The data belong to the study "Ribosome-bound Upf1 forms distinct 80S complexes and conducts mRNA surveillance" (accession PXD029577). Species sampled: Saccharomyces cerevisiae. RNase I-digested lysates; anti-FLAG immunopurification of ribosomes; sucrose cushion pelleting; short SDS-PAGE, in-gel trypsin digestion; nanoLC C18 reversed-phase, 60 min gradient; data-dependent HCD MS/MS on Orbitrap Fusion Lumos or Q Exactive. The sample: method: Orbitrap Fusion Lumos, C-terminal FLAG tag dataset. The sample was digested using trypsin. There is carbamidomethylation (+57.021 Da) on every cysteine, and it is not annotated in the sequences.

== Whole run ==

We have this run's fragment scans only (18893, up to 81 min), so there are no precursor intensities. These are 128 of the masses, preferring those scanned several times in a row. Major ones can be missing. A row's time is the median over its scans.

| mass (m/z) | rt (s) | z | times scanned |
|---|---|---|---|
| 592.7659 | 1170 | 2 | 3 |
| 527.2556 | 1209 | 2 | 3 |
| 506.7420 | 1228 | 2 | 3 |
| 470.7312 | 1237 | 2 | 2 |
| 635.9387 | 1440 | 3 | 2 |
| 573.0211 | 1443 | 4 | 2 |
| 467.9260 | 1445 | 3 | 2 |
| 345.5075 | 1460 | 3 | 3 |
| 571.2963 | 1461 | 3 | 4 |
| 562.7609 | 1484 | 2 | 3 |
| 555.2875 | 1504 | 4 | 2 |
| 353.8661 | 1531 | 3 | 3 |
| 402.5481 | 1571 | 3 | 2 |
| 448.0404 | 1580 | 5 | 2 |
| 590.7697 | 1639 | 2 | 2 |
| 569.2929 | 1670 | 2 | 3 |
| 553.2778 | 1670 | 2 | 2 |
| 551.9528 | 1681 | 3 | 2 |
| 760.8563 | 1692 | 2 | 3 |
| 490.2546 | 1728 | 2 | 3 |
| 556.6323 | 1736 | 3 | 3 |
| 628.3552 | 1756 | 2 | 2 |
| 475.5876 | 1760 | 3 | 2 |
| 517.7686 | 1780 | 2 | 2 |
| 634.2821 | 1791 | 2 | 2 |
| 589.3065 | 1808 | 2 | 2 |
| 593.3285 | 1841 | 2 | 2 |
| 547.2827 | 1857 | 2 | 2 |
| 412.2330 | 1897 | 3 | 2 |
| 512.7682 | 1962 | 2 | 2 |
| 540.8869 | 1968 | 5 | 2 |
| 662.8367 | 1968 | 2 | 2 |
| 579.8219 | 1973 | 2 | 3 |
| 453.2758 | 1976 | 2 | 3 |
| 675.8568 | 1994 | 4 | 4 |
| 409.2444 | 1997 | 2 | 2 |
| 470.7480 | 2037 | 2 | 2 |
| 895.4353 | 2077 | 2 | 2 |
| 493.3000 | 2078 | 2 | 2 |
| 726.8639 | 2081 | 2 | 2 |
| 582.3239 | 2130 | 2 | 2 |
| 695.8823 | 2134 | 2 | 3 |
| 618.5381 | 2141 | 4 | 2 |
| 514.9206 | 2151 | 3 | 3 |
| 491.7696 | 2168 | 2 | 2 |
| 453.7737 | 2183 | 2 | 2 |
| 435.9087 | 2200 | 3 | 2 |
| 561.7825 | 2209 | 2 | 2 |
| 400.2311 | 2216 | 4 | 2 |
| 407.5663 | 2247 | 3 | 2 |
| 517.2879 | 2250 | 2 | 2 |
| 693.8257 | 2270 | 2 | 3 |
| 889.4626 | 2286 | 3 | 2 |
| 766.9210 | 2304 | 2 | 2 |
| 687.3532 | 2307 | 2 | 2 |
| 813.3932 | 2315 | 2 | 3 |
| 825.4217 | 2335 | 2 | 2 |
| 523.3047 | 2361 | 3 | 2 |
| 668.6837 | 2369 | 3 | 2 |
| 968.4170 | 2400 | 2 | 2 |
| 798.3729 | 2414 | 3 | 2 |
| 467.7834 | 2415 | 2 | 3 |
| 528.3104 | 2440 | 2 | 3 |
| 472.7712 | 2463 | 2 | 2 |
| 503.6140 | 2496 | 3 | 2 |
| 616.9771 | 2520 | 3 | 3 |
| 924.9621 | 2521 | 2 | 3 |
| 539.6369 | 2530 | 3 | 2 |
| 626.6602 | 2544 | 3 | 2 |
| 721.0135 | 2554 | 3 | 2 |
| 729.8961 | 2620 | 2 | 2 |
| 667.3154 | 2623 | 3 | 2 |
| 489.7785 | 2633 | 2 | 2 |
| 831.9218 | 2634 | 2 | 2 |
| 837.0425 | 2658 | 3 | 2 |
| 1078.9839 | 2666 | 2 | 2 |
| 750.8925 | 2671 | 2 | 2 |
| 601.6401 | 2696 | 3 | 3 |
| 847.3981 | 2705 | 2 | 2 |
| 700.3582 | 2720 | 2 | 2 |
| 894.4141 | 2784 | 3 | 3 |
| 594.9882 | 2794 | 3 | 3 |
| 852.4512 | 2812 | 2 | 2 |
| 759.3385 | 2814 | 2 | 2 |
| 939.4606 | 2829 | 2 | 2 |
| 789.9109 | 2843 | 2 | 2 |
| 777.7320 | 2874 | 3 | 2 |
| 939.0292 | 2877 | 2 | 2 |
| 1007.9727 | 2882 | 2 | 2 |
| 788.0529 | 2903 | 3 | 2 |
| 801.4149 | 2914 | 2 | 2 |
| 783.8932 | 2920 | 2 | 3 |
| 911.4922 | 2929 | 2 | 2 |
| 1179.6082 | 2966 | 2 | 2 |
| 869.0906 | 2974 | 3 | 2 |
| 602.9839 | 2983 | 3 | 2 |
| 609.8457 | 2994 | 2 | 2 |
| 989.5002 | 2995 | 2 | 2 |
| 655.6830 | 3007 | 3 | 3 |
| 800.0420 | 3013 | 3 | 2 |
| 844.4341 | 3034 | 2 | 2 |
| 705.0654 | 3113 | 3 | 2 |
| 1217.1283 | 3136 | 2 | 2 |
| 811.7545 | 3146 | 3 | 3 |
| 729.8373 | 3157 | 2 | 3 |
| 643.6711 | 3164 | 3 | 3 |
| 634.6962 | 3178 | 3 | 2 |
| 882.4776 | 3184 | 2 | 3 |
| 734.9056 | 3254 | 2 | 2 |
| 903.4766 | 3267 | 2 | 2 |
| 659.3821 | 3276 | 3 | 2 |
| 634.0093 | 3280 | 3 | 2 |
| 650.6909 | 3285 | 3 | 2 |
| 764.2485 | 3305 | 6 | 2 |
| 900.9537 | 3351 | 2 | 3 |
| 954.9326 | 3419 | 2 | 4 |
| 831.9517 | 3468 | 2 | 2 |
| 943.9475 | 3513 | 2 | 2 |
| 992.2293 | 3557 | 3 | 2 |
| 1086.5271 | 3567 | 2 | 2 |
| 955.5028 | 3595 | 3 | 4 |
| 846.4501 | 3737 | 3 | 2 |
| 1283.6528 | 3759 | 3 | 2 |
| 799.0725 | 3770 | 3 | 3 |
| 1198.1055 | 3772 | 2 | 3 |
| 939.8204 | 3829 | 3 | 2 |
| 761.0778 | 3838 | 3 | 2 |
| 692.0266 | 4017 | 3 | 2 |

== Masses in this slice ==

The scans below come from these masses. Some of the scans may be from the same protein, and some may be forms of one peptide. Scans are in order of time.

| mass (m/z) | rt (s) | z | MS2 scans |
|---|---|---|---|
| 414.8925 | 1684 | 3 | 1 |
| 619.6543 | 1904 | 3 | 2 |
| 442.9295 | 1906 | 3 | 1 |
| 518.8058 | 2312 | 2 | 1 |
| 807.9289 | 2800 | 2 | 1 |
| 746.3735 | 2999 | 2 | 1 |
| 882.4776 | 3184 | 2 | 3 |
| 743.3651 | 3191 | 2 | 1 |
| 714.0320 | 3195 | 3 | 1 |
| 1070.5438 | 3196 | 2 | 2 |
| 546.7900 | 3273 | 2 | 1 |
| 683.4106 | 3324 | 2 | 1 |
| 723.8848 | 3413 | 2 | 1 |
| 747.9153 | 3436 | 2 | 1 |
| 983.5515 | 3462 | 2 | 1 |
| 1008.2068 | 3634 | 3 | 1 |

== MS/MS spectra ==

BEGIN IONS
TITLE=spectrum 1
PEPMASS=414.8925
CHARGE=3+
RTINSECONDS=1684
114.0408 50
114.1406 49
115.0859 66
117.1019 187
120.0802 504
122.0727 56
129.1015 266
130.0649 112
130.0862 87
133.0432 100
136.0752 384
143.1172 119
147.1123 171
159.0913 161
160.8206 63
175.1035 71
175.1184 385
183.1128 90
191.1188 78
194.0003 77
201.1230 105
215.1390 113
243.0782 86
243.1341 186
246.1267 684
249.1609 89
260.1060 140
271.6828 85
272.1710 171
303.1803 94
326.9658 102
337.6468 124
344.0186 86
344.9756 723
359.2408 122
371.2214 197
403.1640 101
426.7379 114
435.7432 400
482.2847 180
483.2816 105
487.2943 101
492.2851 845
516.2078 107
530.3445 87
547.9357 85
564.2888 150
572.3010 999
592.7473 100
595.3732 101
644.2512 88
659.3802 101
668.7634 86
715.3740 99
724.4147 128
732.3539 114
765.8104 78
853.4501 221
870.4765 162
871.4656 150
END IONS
Peaks accounted for: y1 +R (175.1184) | y2 +P (272.1710) | y6++ (371.2214) | y7 +E (870.4765) | y7++ (435.7432) | y8++ +I (492.2851) | y9++ +C (572.3010) | b2 +VC (260.1060) | y4-NH3 (482.2847) | y6-NH3 (724.4147) | y7-NH3 (853.4501) | y7-H2O++ (426.7379) | y8-H2O++ (483.2816) | CIE internal (403.1640) | immonium C(cam) (133.0432)
Leading candidate: VCIEEIARPR (99%)
Protein: Protein SQS1 (SQS1, P53866)

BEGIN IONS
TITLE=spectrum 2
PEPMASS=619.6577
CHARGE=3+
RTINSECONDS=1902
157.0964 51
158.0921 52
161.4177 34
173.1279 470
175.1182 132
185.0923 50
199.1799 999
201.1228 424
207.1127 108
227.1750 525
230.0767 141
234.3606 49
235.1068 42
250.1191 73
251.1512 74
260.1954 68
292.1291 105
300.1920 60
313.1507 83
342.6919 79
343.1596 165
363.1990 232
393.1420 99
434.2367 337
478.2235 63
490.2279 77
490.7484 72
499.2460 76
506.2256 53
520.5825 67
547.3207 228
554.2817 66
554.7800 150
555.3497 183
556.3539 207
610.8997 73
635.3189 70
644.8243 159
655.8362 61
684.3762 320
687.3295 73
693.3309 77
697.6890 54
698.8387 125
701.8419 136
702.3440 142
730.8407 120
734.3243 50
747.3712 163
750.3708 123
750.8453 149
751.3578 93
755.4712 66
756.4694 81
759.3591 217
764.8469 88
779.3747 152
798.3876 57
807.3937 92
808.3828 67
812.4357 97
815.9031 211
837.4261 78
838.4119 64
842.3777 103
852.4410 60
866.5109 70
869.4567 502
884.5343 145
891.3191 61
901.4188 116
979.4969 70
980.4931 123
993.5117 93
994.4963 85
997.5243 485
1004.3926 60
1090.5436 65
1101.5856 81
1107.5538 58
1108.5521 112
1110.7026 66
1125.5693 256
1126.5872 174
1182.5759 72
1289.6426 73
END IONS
Peaks accounted for: y1 +R (175.1182) | y3 +ST (363.1990) | y4 +A (434.2367) | y5 +L (547.3207) | y6 +H (684.3762) | y6++ (342.6919) | y7 +Q (812.4357) | y8 +G (869.4567) | y9 +Q (997.5243) | y10 +Q (1125.5693) | y11++ +Y (644.8243) | y12++ +N (701.8419) | y13++ +D (759.3591) | y14++ +L (815.9031) | b2 +LL (227.1750) | b11++ (655.8362) | y1-NH3 (158.0921) | y8-NH3 (852.4410) | y9-H2O (979.4969) | y9-NH3 (980.4931) | y9-NH3++ (490.7484) | y10-H2O (1107.5538) | y10-NH3 (1108.5521) | y10-H2O++ (554.2817) | y10-NH3++ (554.7800) | y12-NH3++ (693.3309) | y13-NH3++ (750.8453) | y14-NH3++ (807.3937) | a2 (199.1799) | DN internal (230.0767) | HL internal (251.1512) | YQ internal (292.1291) | LDN internal (343.1596) | DNY internal (393.1420) | LDNY internal (506.2256) | y12++ 13C (702.3440)
Leading candidate: LLLDNYQQGQHLASTR (99%)
Protein: DNA repair/transcription protein MET18/MMS19 (MET18, P40469)

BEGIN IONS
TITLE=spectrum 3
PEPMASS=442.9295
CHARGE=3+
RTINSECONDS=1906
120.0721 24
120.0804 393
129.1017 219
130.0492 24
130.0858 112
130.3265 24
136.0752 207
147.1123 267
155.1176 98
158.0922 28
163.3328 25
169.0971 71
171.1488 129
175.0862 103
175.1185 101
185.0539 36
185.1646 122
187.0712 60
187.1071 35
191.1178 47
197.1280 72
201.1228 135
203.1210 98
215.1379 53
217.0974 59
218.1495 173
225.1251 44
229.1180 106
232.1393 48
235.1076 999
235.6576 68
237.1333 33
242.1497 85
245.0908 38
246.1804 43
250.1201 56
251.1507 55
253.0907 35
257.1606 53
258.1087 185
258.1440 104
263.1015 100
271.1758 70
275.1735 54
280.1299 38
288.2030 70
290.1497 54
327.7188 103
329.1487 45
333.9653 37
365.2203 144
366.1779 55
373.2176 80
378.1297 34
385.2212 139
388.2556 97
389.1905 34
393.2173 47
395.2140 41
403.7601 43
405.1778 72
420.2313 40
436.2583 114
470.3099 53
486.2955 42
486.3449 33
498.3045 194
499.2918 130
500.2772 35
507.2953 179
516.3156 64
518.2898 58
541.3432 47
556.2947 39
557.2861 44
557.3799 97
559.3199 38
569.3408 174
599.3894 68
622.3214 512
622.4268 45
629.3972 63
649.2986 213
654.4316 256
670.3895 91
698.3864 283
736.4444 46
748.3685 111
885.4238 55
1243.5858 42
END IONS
Peaks accounted for: y1 +K (147.1123) | y2 +Q (275.1735) | y3 +L (388.2556) | y4 +Q (516.3156) | y5 +L (629.3972) | b3 +IRD (385.2212) | b4 +L (498.3045) | b5 +A (569.3408) | b6 +E (698.3864) | y1-H2O (129.1017) | y1-NH3 (130.0858) | y2-H2O (257.1606) | y2-NH3 (258.1440) | y4-NH3 (499.2918) | b9-NH3++ (518.2898) | a4 (470.3099) | a5 (541.3432) | a6 (670.3895)
Leading candidate: IRDLAELQLQK (99%)
Protein: Nucleoporin NUP145 (NUP145, P49687)

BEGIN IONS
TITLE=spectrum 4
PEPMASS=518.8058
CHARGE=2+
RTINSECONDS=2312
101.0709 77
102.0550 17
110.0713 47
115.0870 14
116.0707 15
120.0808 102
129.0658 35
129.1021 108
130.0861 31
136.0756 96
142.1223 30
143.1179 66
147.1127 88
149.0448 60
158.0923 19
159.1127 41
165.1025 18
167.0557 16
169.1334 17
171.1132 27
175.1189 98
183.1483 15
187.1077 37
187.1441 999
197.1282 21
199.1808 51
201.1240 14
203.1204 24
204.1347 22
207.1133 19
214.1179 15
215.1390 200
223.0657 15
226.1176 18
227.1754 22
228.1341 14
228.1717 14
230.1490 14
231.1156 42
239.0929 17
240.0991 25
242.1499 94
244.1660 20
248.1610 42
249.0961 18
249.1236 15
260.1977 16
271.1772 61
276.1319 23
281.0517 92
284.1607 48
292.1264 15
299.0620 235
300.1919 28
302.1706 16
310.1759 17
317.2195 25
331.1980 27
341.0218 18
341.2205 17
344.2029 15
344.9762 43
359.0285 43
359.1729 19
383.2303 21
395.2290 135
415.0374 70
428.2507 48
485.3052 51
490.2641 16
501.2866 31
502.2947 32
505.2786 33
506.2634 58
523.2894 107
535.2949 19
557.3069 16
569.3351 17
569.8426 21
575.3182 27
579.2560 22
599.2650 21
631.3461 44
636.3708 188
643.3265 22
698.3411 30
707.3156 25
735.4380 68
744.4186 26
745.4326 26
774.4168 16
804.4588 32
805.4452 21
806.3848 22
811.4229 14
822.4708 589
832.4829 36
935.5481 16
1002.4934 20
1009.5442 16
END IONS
Peaks accounted for: y1 +K (147.1127) | y2 +T (248.1610) | y3 +F (395.2290) | y4 +Q (523.2894) | y5 +I (636.3708) | y6 +V (735.4380) | y7 +S (822.4708) | y8 +L (935.5481) | b2 +TL (215.1390) | b3 +S (302.1706) | y1-H2O (129.1021) | y1-NH3 (130.0861) | y2-H2O (230.1490) | y4-H2O (505.2786) | y4-NH3 (506.2634) | y5-NH3++ (310.1759) | y7-H2O (804.4588) | y7-NH3 (805.4452) | b2-H2O (197.1282) | b3-H2O (284.1607) | b4-H2O (383.2303) | a2 (187.1441) | SV-CO internal (159.1127) | SV internal (187.1077) | LS internal (201.1240) | IQ internal (242.1499) | FT internal (249.1236) | QF internal (276.1319) | LSV internal (300.1919) | VIQ internal (341.2205) | SVIQ internal (428.2507) | IQFT internal (490.2641) | immonium Q (101.0709) | immonium F (120.0808)
Leading candidate: TLSVIQFTK (99%)
Protein: DNA repair/transcription protein MET18/MMS19 (MET18, P40469)

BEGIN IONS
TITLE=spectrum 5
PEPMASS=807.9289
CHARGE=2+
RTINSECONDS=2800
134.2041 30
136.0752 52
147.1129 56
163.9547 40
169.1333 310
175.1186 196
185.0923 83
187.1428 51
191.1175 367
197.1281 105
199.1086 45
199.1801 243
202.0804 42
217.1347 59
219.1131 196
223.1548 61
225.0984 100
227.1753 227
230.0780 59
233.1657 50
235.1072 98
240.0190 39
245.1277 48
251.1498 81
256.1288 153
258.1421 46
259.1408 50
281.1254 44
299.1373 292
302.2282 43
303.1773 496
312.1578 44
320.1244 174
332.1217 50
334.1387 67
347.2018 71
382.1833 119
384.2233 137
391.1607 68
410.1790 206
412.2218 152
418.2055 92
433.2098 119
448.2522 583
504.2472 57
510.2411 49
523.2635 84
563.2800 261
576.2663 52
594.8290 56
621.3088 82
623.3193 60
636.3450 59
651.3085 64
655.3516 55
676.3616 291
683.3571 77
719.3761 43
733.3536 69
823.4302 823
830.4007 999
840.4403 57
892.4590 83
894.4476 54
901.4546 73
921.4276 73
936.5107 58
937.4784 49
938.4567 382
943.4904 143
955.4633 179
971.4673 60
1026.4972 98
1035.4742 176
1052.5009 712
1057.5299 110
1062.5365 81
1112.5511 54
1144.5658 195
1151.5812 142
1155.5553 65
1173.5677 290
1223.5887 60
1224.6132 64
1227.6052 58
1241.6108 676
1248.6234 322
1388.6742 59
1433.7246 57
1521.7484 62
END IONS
Peaks accounted for: y1 +R (175.1186) | y2 +Q (303.1773) | y3 +D (418.2055) | y6 +SID (733.3536) | y7 +P (830.4007) | y8 +L (943.4904) | y9 +N (1057.5299) | y10 +S (1144.5658) | y11 +P (1241.6108) | y11++ (621.3088) | y12 +F (1388.6742) | b2 +LL (227.1753) | y11-H2O (1223.5887) | b6-NH3 (655.3516) | a2 (199.1801) | PSN-H2O internal (281.1254) | PSN internal (299.1373) | PSNL internal (412.2218)
Leading candidate: LLFPSNLPSIDDQR (99%)
Protein: Phosphatidylinositol N-acetylglucosaminyltransferase subunit GPI15 (GPI15, P53961)

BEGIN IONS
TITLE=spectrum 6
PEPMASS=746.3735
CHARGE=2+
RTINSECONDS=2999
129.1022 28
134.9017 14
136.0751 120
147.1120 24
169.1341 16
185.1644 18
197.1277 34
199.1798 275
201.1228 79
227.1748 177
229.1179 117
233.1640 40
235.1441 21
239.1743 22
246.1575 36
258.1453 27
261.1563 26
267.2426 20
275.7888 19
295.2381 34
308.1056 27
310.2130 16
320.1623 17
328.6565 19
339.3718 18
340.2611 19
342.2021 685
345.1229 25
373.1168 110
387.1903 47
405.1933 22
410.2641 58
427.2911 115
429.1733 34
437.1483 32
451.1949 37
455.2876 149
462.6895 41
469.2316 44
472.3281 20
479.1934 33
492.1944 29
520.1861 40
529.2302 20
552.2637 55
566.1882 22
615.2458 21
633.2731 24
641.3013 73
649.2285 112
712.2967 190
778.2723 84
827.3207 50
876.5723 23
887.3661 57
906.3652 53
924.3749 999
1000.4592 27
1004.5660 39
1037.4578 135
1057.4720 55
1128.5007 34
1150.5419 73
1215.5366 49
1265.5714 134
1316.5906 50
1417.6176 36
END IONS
Peaks accounted for: y1 +K (147.1120) | y3 +EE (405.1933) | y4 +F (552.2637) | y5 +C (712.2967) | y6 +D (827.3207) | y7 +P (924.3749) | y7++ (462.6895) | y8 +L (1037.4578) | y9 +L (1150.5419) | y10 +D (1265.5714) | b2 +LL (227.1748) | b3 +D (342.2021) | b4 +L (455.2876) | y1-H2O (129.1022) | y2-H2O (258.1453) | y3-H2O (387.1903) | y7-H2O (906.3652) | a2 (199.1798) | a4 (427.2911) | LD-CO internal (201.1228) | LD internal (229.1179) | CF internal (308.1056) | PDC internal (373.1168) | CFE internal (437.1483) | PDCF internal (520.1861) | CFEE internal (566.1882) | PDCFE internal (649.2285) | PDCFEE internal (778.2723)
Leading candidate: LLDLLPDCFEEK (99%)
Protein: DNA repair/transcription protein MET18/MMS19 (MET18, P40469)

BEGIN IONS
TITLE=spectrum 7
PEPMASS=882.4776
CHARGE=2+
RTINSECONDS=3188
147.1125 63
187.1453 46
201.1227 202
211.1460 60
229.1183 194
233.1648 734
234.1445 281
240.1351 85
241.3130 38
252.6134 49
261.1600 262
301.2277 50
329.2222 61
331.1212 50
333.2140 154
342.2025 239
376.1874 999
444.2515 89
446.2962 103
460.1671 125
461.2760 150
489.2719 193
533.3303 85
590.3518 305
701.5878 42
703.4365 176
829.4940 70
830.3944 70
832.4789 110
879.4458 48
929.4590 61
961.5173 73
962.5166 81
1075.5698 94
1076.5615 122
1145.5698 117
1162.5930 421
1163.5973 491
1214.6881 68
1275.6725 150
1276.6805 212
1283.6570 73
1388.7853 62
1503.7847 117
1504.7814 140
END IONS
Peaks accounted for: y1 +K (147.1125) | y2 +S (234.1445) | y3 +V (333.2140) | y4 +L (446.2962) | y5 +S (533.3303) | y6 +G (590.3518) | y7 +I (703.4365) | y8 +E (832.4789) | y9 +E (961.5173) | y10 +N (1075.5698) | y11 +S (1162.5930) | y12 +L (1275.6725) | y13 +L (1388.7853) | y14 +D (1503.7847) | b2 +FI (261.1600) | b3 +D (376.1874) | b4 +L (489.2719) | y11-NH3 (1145.5698) | a2 (233.1648) | a4 (461.2760) | LS internal (201.1227) | ID internal (229.1183) | IDL internal (342.2025) | SNEE internal (460.1671) | y9 13C (962.5166) | y11 13C (1163.5973) | y12 13C (1276.6805) | y14 13C (1504.7814)
Leading candidate: FIDLLSNEEIGSLVSK (99%)
Protein: DNA repair/transcription protein MET18/MMS19 (MET18, P40469)

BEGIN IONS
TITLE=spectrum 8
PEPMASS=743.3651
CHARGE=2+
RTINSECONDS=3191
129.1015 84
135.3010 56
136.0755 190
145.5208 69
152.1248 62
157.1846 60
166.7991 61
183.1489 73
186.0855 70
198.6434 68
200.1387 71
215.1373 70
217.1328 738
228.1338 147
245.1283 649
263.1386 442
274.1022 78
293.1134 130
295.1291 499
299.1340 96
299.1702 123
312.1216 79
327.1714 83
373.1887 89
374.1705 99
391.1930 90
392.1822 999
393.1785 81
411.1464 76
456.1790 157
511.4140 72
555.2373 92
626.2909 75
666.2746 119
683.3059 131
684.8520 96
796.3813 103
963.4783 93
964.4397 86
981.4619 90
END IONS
Peaks accounted for: y2 +FE (295.1291) | y3 +P (392.1822) | b2 +QV (228.1338) | b3 +Y (391.1930) | b5 +YE (683.3059) | b6 +L (796.3813) | b8 +GQ (981.4619) | b3-H2O (373.1887) | b3-NH3 (374.1705) | b5-NH3 (666.2746) | b8-NH3 (964.4397) | a2 (200.1387) | GQ internal (186.0855) | PF-CO internal (217.1328) | PF internal (245.1283) | VY internal (263.1386) | YE internal (293.1134) | LGQ internal (299.1702) | YYE internal (456.1790) | immonium Y (136.0755)
Leading candidate: QVYYELGQIPFE (99%)
Protein: DNA repair/transcription protein MET18/MMS19 (MET18, P40469)

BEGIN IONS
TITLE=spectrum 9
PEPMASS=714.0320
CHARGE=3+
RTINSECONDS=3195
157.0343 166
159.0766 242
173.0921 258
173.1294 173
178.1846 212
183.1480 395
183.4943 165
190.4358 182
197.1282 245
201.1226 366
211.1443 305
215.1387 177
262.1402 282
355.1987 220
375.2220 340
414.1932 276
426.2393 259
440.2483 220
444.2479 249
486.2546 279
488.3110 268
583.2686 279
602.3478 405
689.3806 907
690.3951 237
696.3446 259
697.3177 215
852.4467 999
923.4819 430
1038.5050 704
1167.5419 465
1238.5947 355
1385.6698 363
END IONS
Peaks accounted for: y2 +DK (262.1402) | y3 +L (375.2220) | y4 +L (488.3110) | y5 +N (602.3478) | y6 +S (689.3806) | y7 +Y (852.4467) | y8 +A (923.4819) | y9 +D (1038.5050) | y10 +E (1167.5419) | y11 +A (1238.5947) | y12 +F (1385.6698) | b2 +SA (159.0766) | b5 +ITA (444.2479) | b4-H2O (355.1987) | b5-H2O (426.2393) | TA internal (173.0921) | PL-CO internal (183.1480) | IT-H2O internal (197.1282) | PL internal (211.1443) | IT internal (215.1387)
Leading candidate: SAITATPLFAEDAYSNLLDK (99%)
Protein: DNA repair/transcription protein MET18/MMS19 (MET18, P40469)

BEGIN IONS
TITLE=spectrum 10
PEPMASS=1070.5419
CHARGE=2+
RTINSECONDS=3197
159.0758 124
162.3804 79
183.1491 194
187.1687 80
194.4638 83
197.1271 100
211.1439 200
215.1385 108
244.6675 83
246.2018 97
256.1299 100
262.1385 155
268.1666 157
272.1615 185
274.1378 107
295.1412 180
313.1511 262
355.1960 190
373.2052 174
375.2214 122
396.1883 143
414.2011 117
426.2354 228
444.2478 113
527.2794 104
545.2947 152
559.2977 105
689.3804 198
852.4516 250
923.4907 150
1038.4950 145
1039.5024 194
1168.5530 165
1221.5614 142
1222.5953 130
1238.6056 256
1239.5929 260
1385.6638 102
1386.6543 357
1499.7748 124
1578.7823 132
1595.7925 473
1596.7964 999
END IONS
The same neutral mass as scan 9, in a different charge state and at about the same time. The peaks in common include that scan's y2, y3, y6, y7, y8, y9, y11 and y12.
Peaks accounted for: y2 +DK (262.1385) | y3 +L (375.2214) | y6 +SNL (689.3804) | y7 +Y (852.4516) | y8 +A (923.4907) | y9 +D (1038.4950) | y11 +AE (1238.6056) | y12 +F (1385.6638) | y14 +PL (1595.7925) | b2 +SA (159.0758) | b3 +I (272.1615) | b4 +T (373.2052) | b5 +A (444.2478) | b6 +T (545.2947) | y11-NH3 (1221.5614) | y14-NH3 (1578.7823) | b4-H2O (355.1960) | b5-H2O (426.2354) | b6-H2O (527.2794) | PL-CO internal (183.1491) | IT-H2O internal (197.1271) | PL internal (211.1439) | IT internal (215.1385) | TAT-H2O internal (256.1299) | TAT internal (274.1378)
Leading candidate: SAITATPLFAEDAYSNLLDK (99%)
Protein: DNA repair/transcription protein MET18/MMS19 (MET18, P40469)

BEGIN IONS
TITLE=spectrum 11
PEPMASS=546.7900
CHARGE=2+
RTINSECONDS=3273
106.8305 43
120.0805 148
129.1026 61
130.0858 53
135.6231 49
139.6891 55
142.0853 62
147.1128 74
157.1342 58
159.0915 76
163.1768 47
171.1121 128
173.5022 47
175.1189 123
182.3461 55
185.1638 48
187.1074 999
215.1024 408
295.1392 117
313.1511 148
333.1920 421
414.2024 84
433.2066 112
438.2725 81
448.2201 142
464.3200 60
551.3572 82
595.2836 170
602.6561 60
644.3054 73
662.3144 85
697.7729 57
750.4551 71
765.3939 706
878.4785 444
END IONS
Peaks accounted for: y1 +K (147.1128) | y2 +W (333.1920) | y3 +D (448.2201) | y4 +F (595.2836) | y6 +GL (765.3939) | y7 +I (878.4785) | b2 +DV (215.1024) | y1-H2O (129.1026) | y1-NH3 (130.0858) | a2 (187.1074) | IG internal (171.1121) | GLFD internal (433.2066) | immonium F (120.0805) | immonium W (159.0915)
Leading candidate: DVIGLFDWK (99%)
Protein: DNA repair/transcription protein MET18/MMS19 (MET18, P40469)

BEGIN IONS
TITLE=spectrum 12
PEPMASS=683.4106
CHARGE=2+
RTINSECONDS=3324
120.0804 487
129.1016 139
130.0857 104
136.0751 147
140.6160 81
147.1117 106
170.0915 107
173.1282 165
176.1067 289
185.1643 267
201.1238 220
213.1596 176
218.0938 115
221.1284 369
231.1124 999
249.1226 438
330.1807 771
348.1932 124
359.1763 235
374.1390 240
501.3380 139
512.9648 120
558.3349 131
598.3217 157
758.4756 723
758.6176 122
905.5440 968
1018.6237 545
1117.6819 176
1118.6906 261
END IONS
Peaks accounted for: y1 +K (147.1117) | y4 +QLL (501.3380) | y7 +GTV (758.4756) | y8 +F (905.5440) | y9 +L (1018.6237) | y10 +V (1117.6819) | b2 +FT (249.1226) | b3 +V (348.1932) | y1-H2O (129.1016) | y1-NH3 (130.0857) | b2-H2O (231.1124) | b3-H2O (330.1807) | a2 (221.1284) | TV-CO internal (173.1282) | VL-CO internal (185.1643) | TV internal (201.1238) | VL internal (213.1596) | immonium F (120.0804)
Leading candidate: FTVLFGTVQLLK (99%)
Protein: DNA repair/transcription protein MET18/MMS19 (MET18, P40469)

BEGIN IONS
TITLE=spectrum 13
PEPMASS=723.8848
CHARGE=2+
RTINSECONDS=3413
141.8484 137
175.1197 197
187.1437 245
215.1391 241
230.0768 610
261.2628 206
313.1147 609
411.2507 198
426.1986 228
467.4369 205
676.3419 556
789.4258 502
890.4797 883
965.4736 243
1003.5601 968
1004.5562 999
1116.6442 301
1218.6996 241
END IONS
Peaks accounted for: y1 +R (175.1197) | y5 (676.3419) | y6 +L (789.4258) | y7 +T (890.4797) | y8 +L (1003.5601) | y9 +L (1116.6442) | b2 +ND (230.0768) | b3-H2O (313.1147) | b4-H2O (426.1986) | TL-CO internal (187.1437) | TL internal (215.1391) | y8 13C (1004.5562)
Leading candidate: NDTLLTLLECVR (99%)
Protein: DNA repair/transcription protein MET18/MMS19 (MET18, P40469)

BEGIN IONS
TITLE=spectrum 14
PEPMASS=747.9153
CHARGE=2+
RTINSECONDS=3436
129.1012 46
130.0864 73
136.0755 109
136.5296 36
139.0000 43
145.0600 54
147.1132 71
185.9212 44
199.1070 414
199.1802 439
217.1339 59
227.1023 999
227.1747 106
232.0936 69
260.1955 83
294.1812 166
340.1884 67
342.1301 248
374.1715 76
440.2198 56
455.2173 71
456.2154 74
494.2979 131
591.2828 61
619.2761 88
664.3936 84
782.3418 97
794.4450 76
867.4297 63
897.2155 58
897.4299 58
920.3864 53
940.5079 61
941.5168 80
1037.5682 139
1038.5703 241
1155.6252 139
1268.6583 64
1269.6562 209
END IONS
Peaks accounted for: y1 +K (147.1132) | y2 +L (260.1955) | y4 +FS (494.2979) | y6 +GL (664.3936) | y8 +FE (940.5079) | y9 +P (1037.5682) | y12 +SGS (1268.6583) | b2 +LL (227.1747) | y1-H2O (129.1012) | y1-NH3 (130.0864) | a2 (199.1802) | SGS internal (232.0936) | PFE internal (374.1715)
Leading candidate: LLSGSPFEGLFSLK (99%)
Protein: Nucleoporin NUP145 (NUP145, P49687)

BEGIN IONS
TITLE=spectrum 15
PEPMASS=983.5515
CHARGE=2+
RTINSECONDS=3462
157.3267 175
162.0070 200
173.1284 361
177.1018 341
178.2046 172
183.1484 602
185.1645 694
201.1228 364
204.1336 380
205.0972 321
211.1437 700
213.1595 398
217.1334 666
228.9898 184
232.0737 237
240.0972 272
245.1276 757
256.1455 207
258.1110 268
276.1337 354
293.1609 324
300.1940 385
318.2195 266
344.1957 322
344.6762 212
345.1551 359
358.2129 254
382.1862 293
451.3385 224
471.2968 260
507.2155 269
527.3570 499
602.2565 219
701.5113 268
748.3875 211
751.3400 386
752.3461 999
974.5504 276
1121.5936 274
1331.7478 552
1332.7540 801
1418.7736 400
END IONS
Peaks accounted for: y7 (748.3875) | y9 +LI (974.5504) | y12 +PLF (1331.7478) | b2 +VI (213.1595) | b3 +S (300.1940) | b12 (1332.7540) | y2-NH3 (201.1228) | a2 (185.1645) | FPL internal (358.2129) | PLFL internal (471.2968)
Leading candidate: VISSTFPLFLINTSEVAK (90%)
Protein: DNA repair/transcription protein MET18/MMS19 (MET18, P40469)

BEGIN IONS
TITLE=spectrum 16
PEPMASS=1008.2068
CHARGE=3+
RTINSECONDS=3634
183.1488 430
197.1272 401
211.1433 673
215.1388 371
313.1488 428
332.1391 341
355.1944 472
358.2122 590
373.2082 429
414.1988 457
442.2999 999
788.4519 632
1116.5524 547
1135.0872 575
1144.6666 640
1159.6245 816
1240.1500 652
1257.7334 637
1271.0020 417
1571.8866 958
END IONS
Against scan 9, this peptide measures about 882.52 Da heavier. Shifted by that mass: that scan's y2 to 1144.6666 (y11 here), y3 to 1257.7334 (y12 here), y6 to 1571.8866 (y15 here).
Peaks accounted for: y4 (442.2999) | y8 (788.4519) | y11 +DKL (1144.6666) | y12 +L (1257.7334) | y15 +SNL (1571.8866) | b4 (373.2082) | b4-H2O (355.1944) | PL-CO internal (183.1488) | PV internal (197.1272) | PL internal (211.1433) | IT internal (215.1388) | PLF internal (358.2122)
Leading candidate: SAITATPLFAEDAYSNLLDKLTASSPVVK (60%)
Protein: DNA repair/transcription protein MET18/MMS19 (MET18, P40469), if the peptide is right

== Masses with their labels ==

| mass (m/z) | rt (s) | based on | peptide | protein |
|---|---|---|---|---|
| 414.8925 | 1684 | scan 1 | VCIEEIARPR | SQS1 |
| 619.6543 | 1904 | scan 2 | LLLDNYQQGQHLASTR | MET18 |
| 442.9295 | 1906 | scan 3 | IRDLAELQLQK | NUP145 |
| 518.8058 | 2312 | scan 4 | TLSVIQFTK | MET18 |
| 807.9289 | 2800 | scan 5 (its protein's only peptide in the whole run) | LLFPSNLPSIDDQR | GPI15 (rests on one peptide) |
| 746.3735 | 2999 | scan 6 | LLDLLPDCFEEK | MET18 |
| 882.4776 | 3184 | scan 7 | FIDLLSNEEIGSLVSK | MET18 |
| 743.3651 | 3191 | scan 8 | QVYYELGQIPFE | MET18 |
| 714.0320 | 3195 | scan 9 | SAITATPLFAEDAYSNLLDK | MET18 |
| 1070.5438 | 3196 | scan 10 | SAITATPLFAEDAYSNLLDK | MET18 |
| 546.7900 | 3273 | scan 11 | DVIGLFDWK | MET18 |
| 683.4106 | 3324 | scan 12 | FTVLFGTVQLLK | MET18 |
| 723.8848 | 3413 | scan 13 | NDTLLTLLECVR | MET18 |
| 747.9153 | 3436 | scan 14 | LLSGSPFEGLFSLK | NUP145 |
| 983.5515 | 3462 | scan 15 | VISSTFPLFLINTSEVAK | MET18 |
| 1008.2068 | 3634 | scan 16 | SAITATPLFAEDAYSNLLDKLTASSPVVK (uncertain) | MET18, if the peptide is right |

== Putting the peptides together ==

- Scans 2, 4, 6, 7, 8, 9, 10, 11, 12, 13 and 15: 10 peptides of DNA repair/transcription protein MET18/MMS19 (MET18, P40469). These scans cover residues 129-144, 249-268, 278-289, 405-422, 485-493, 552-563, 736-747, 777-785, 817-832 and 1021-1032 of its 1032 residues. Scan 16 may belong here too.
- Scans 3 and 14: 2 peptides of Nucleoporin NUP145 (NUP145, P49687). These scans cover residues 938-948 and 966-979 of its 1317 residues.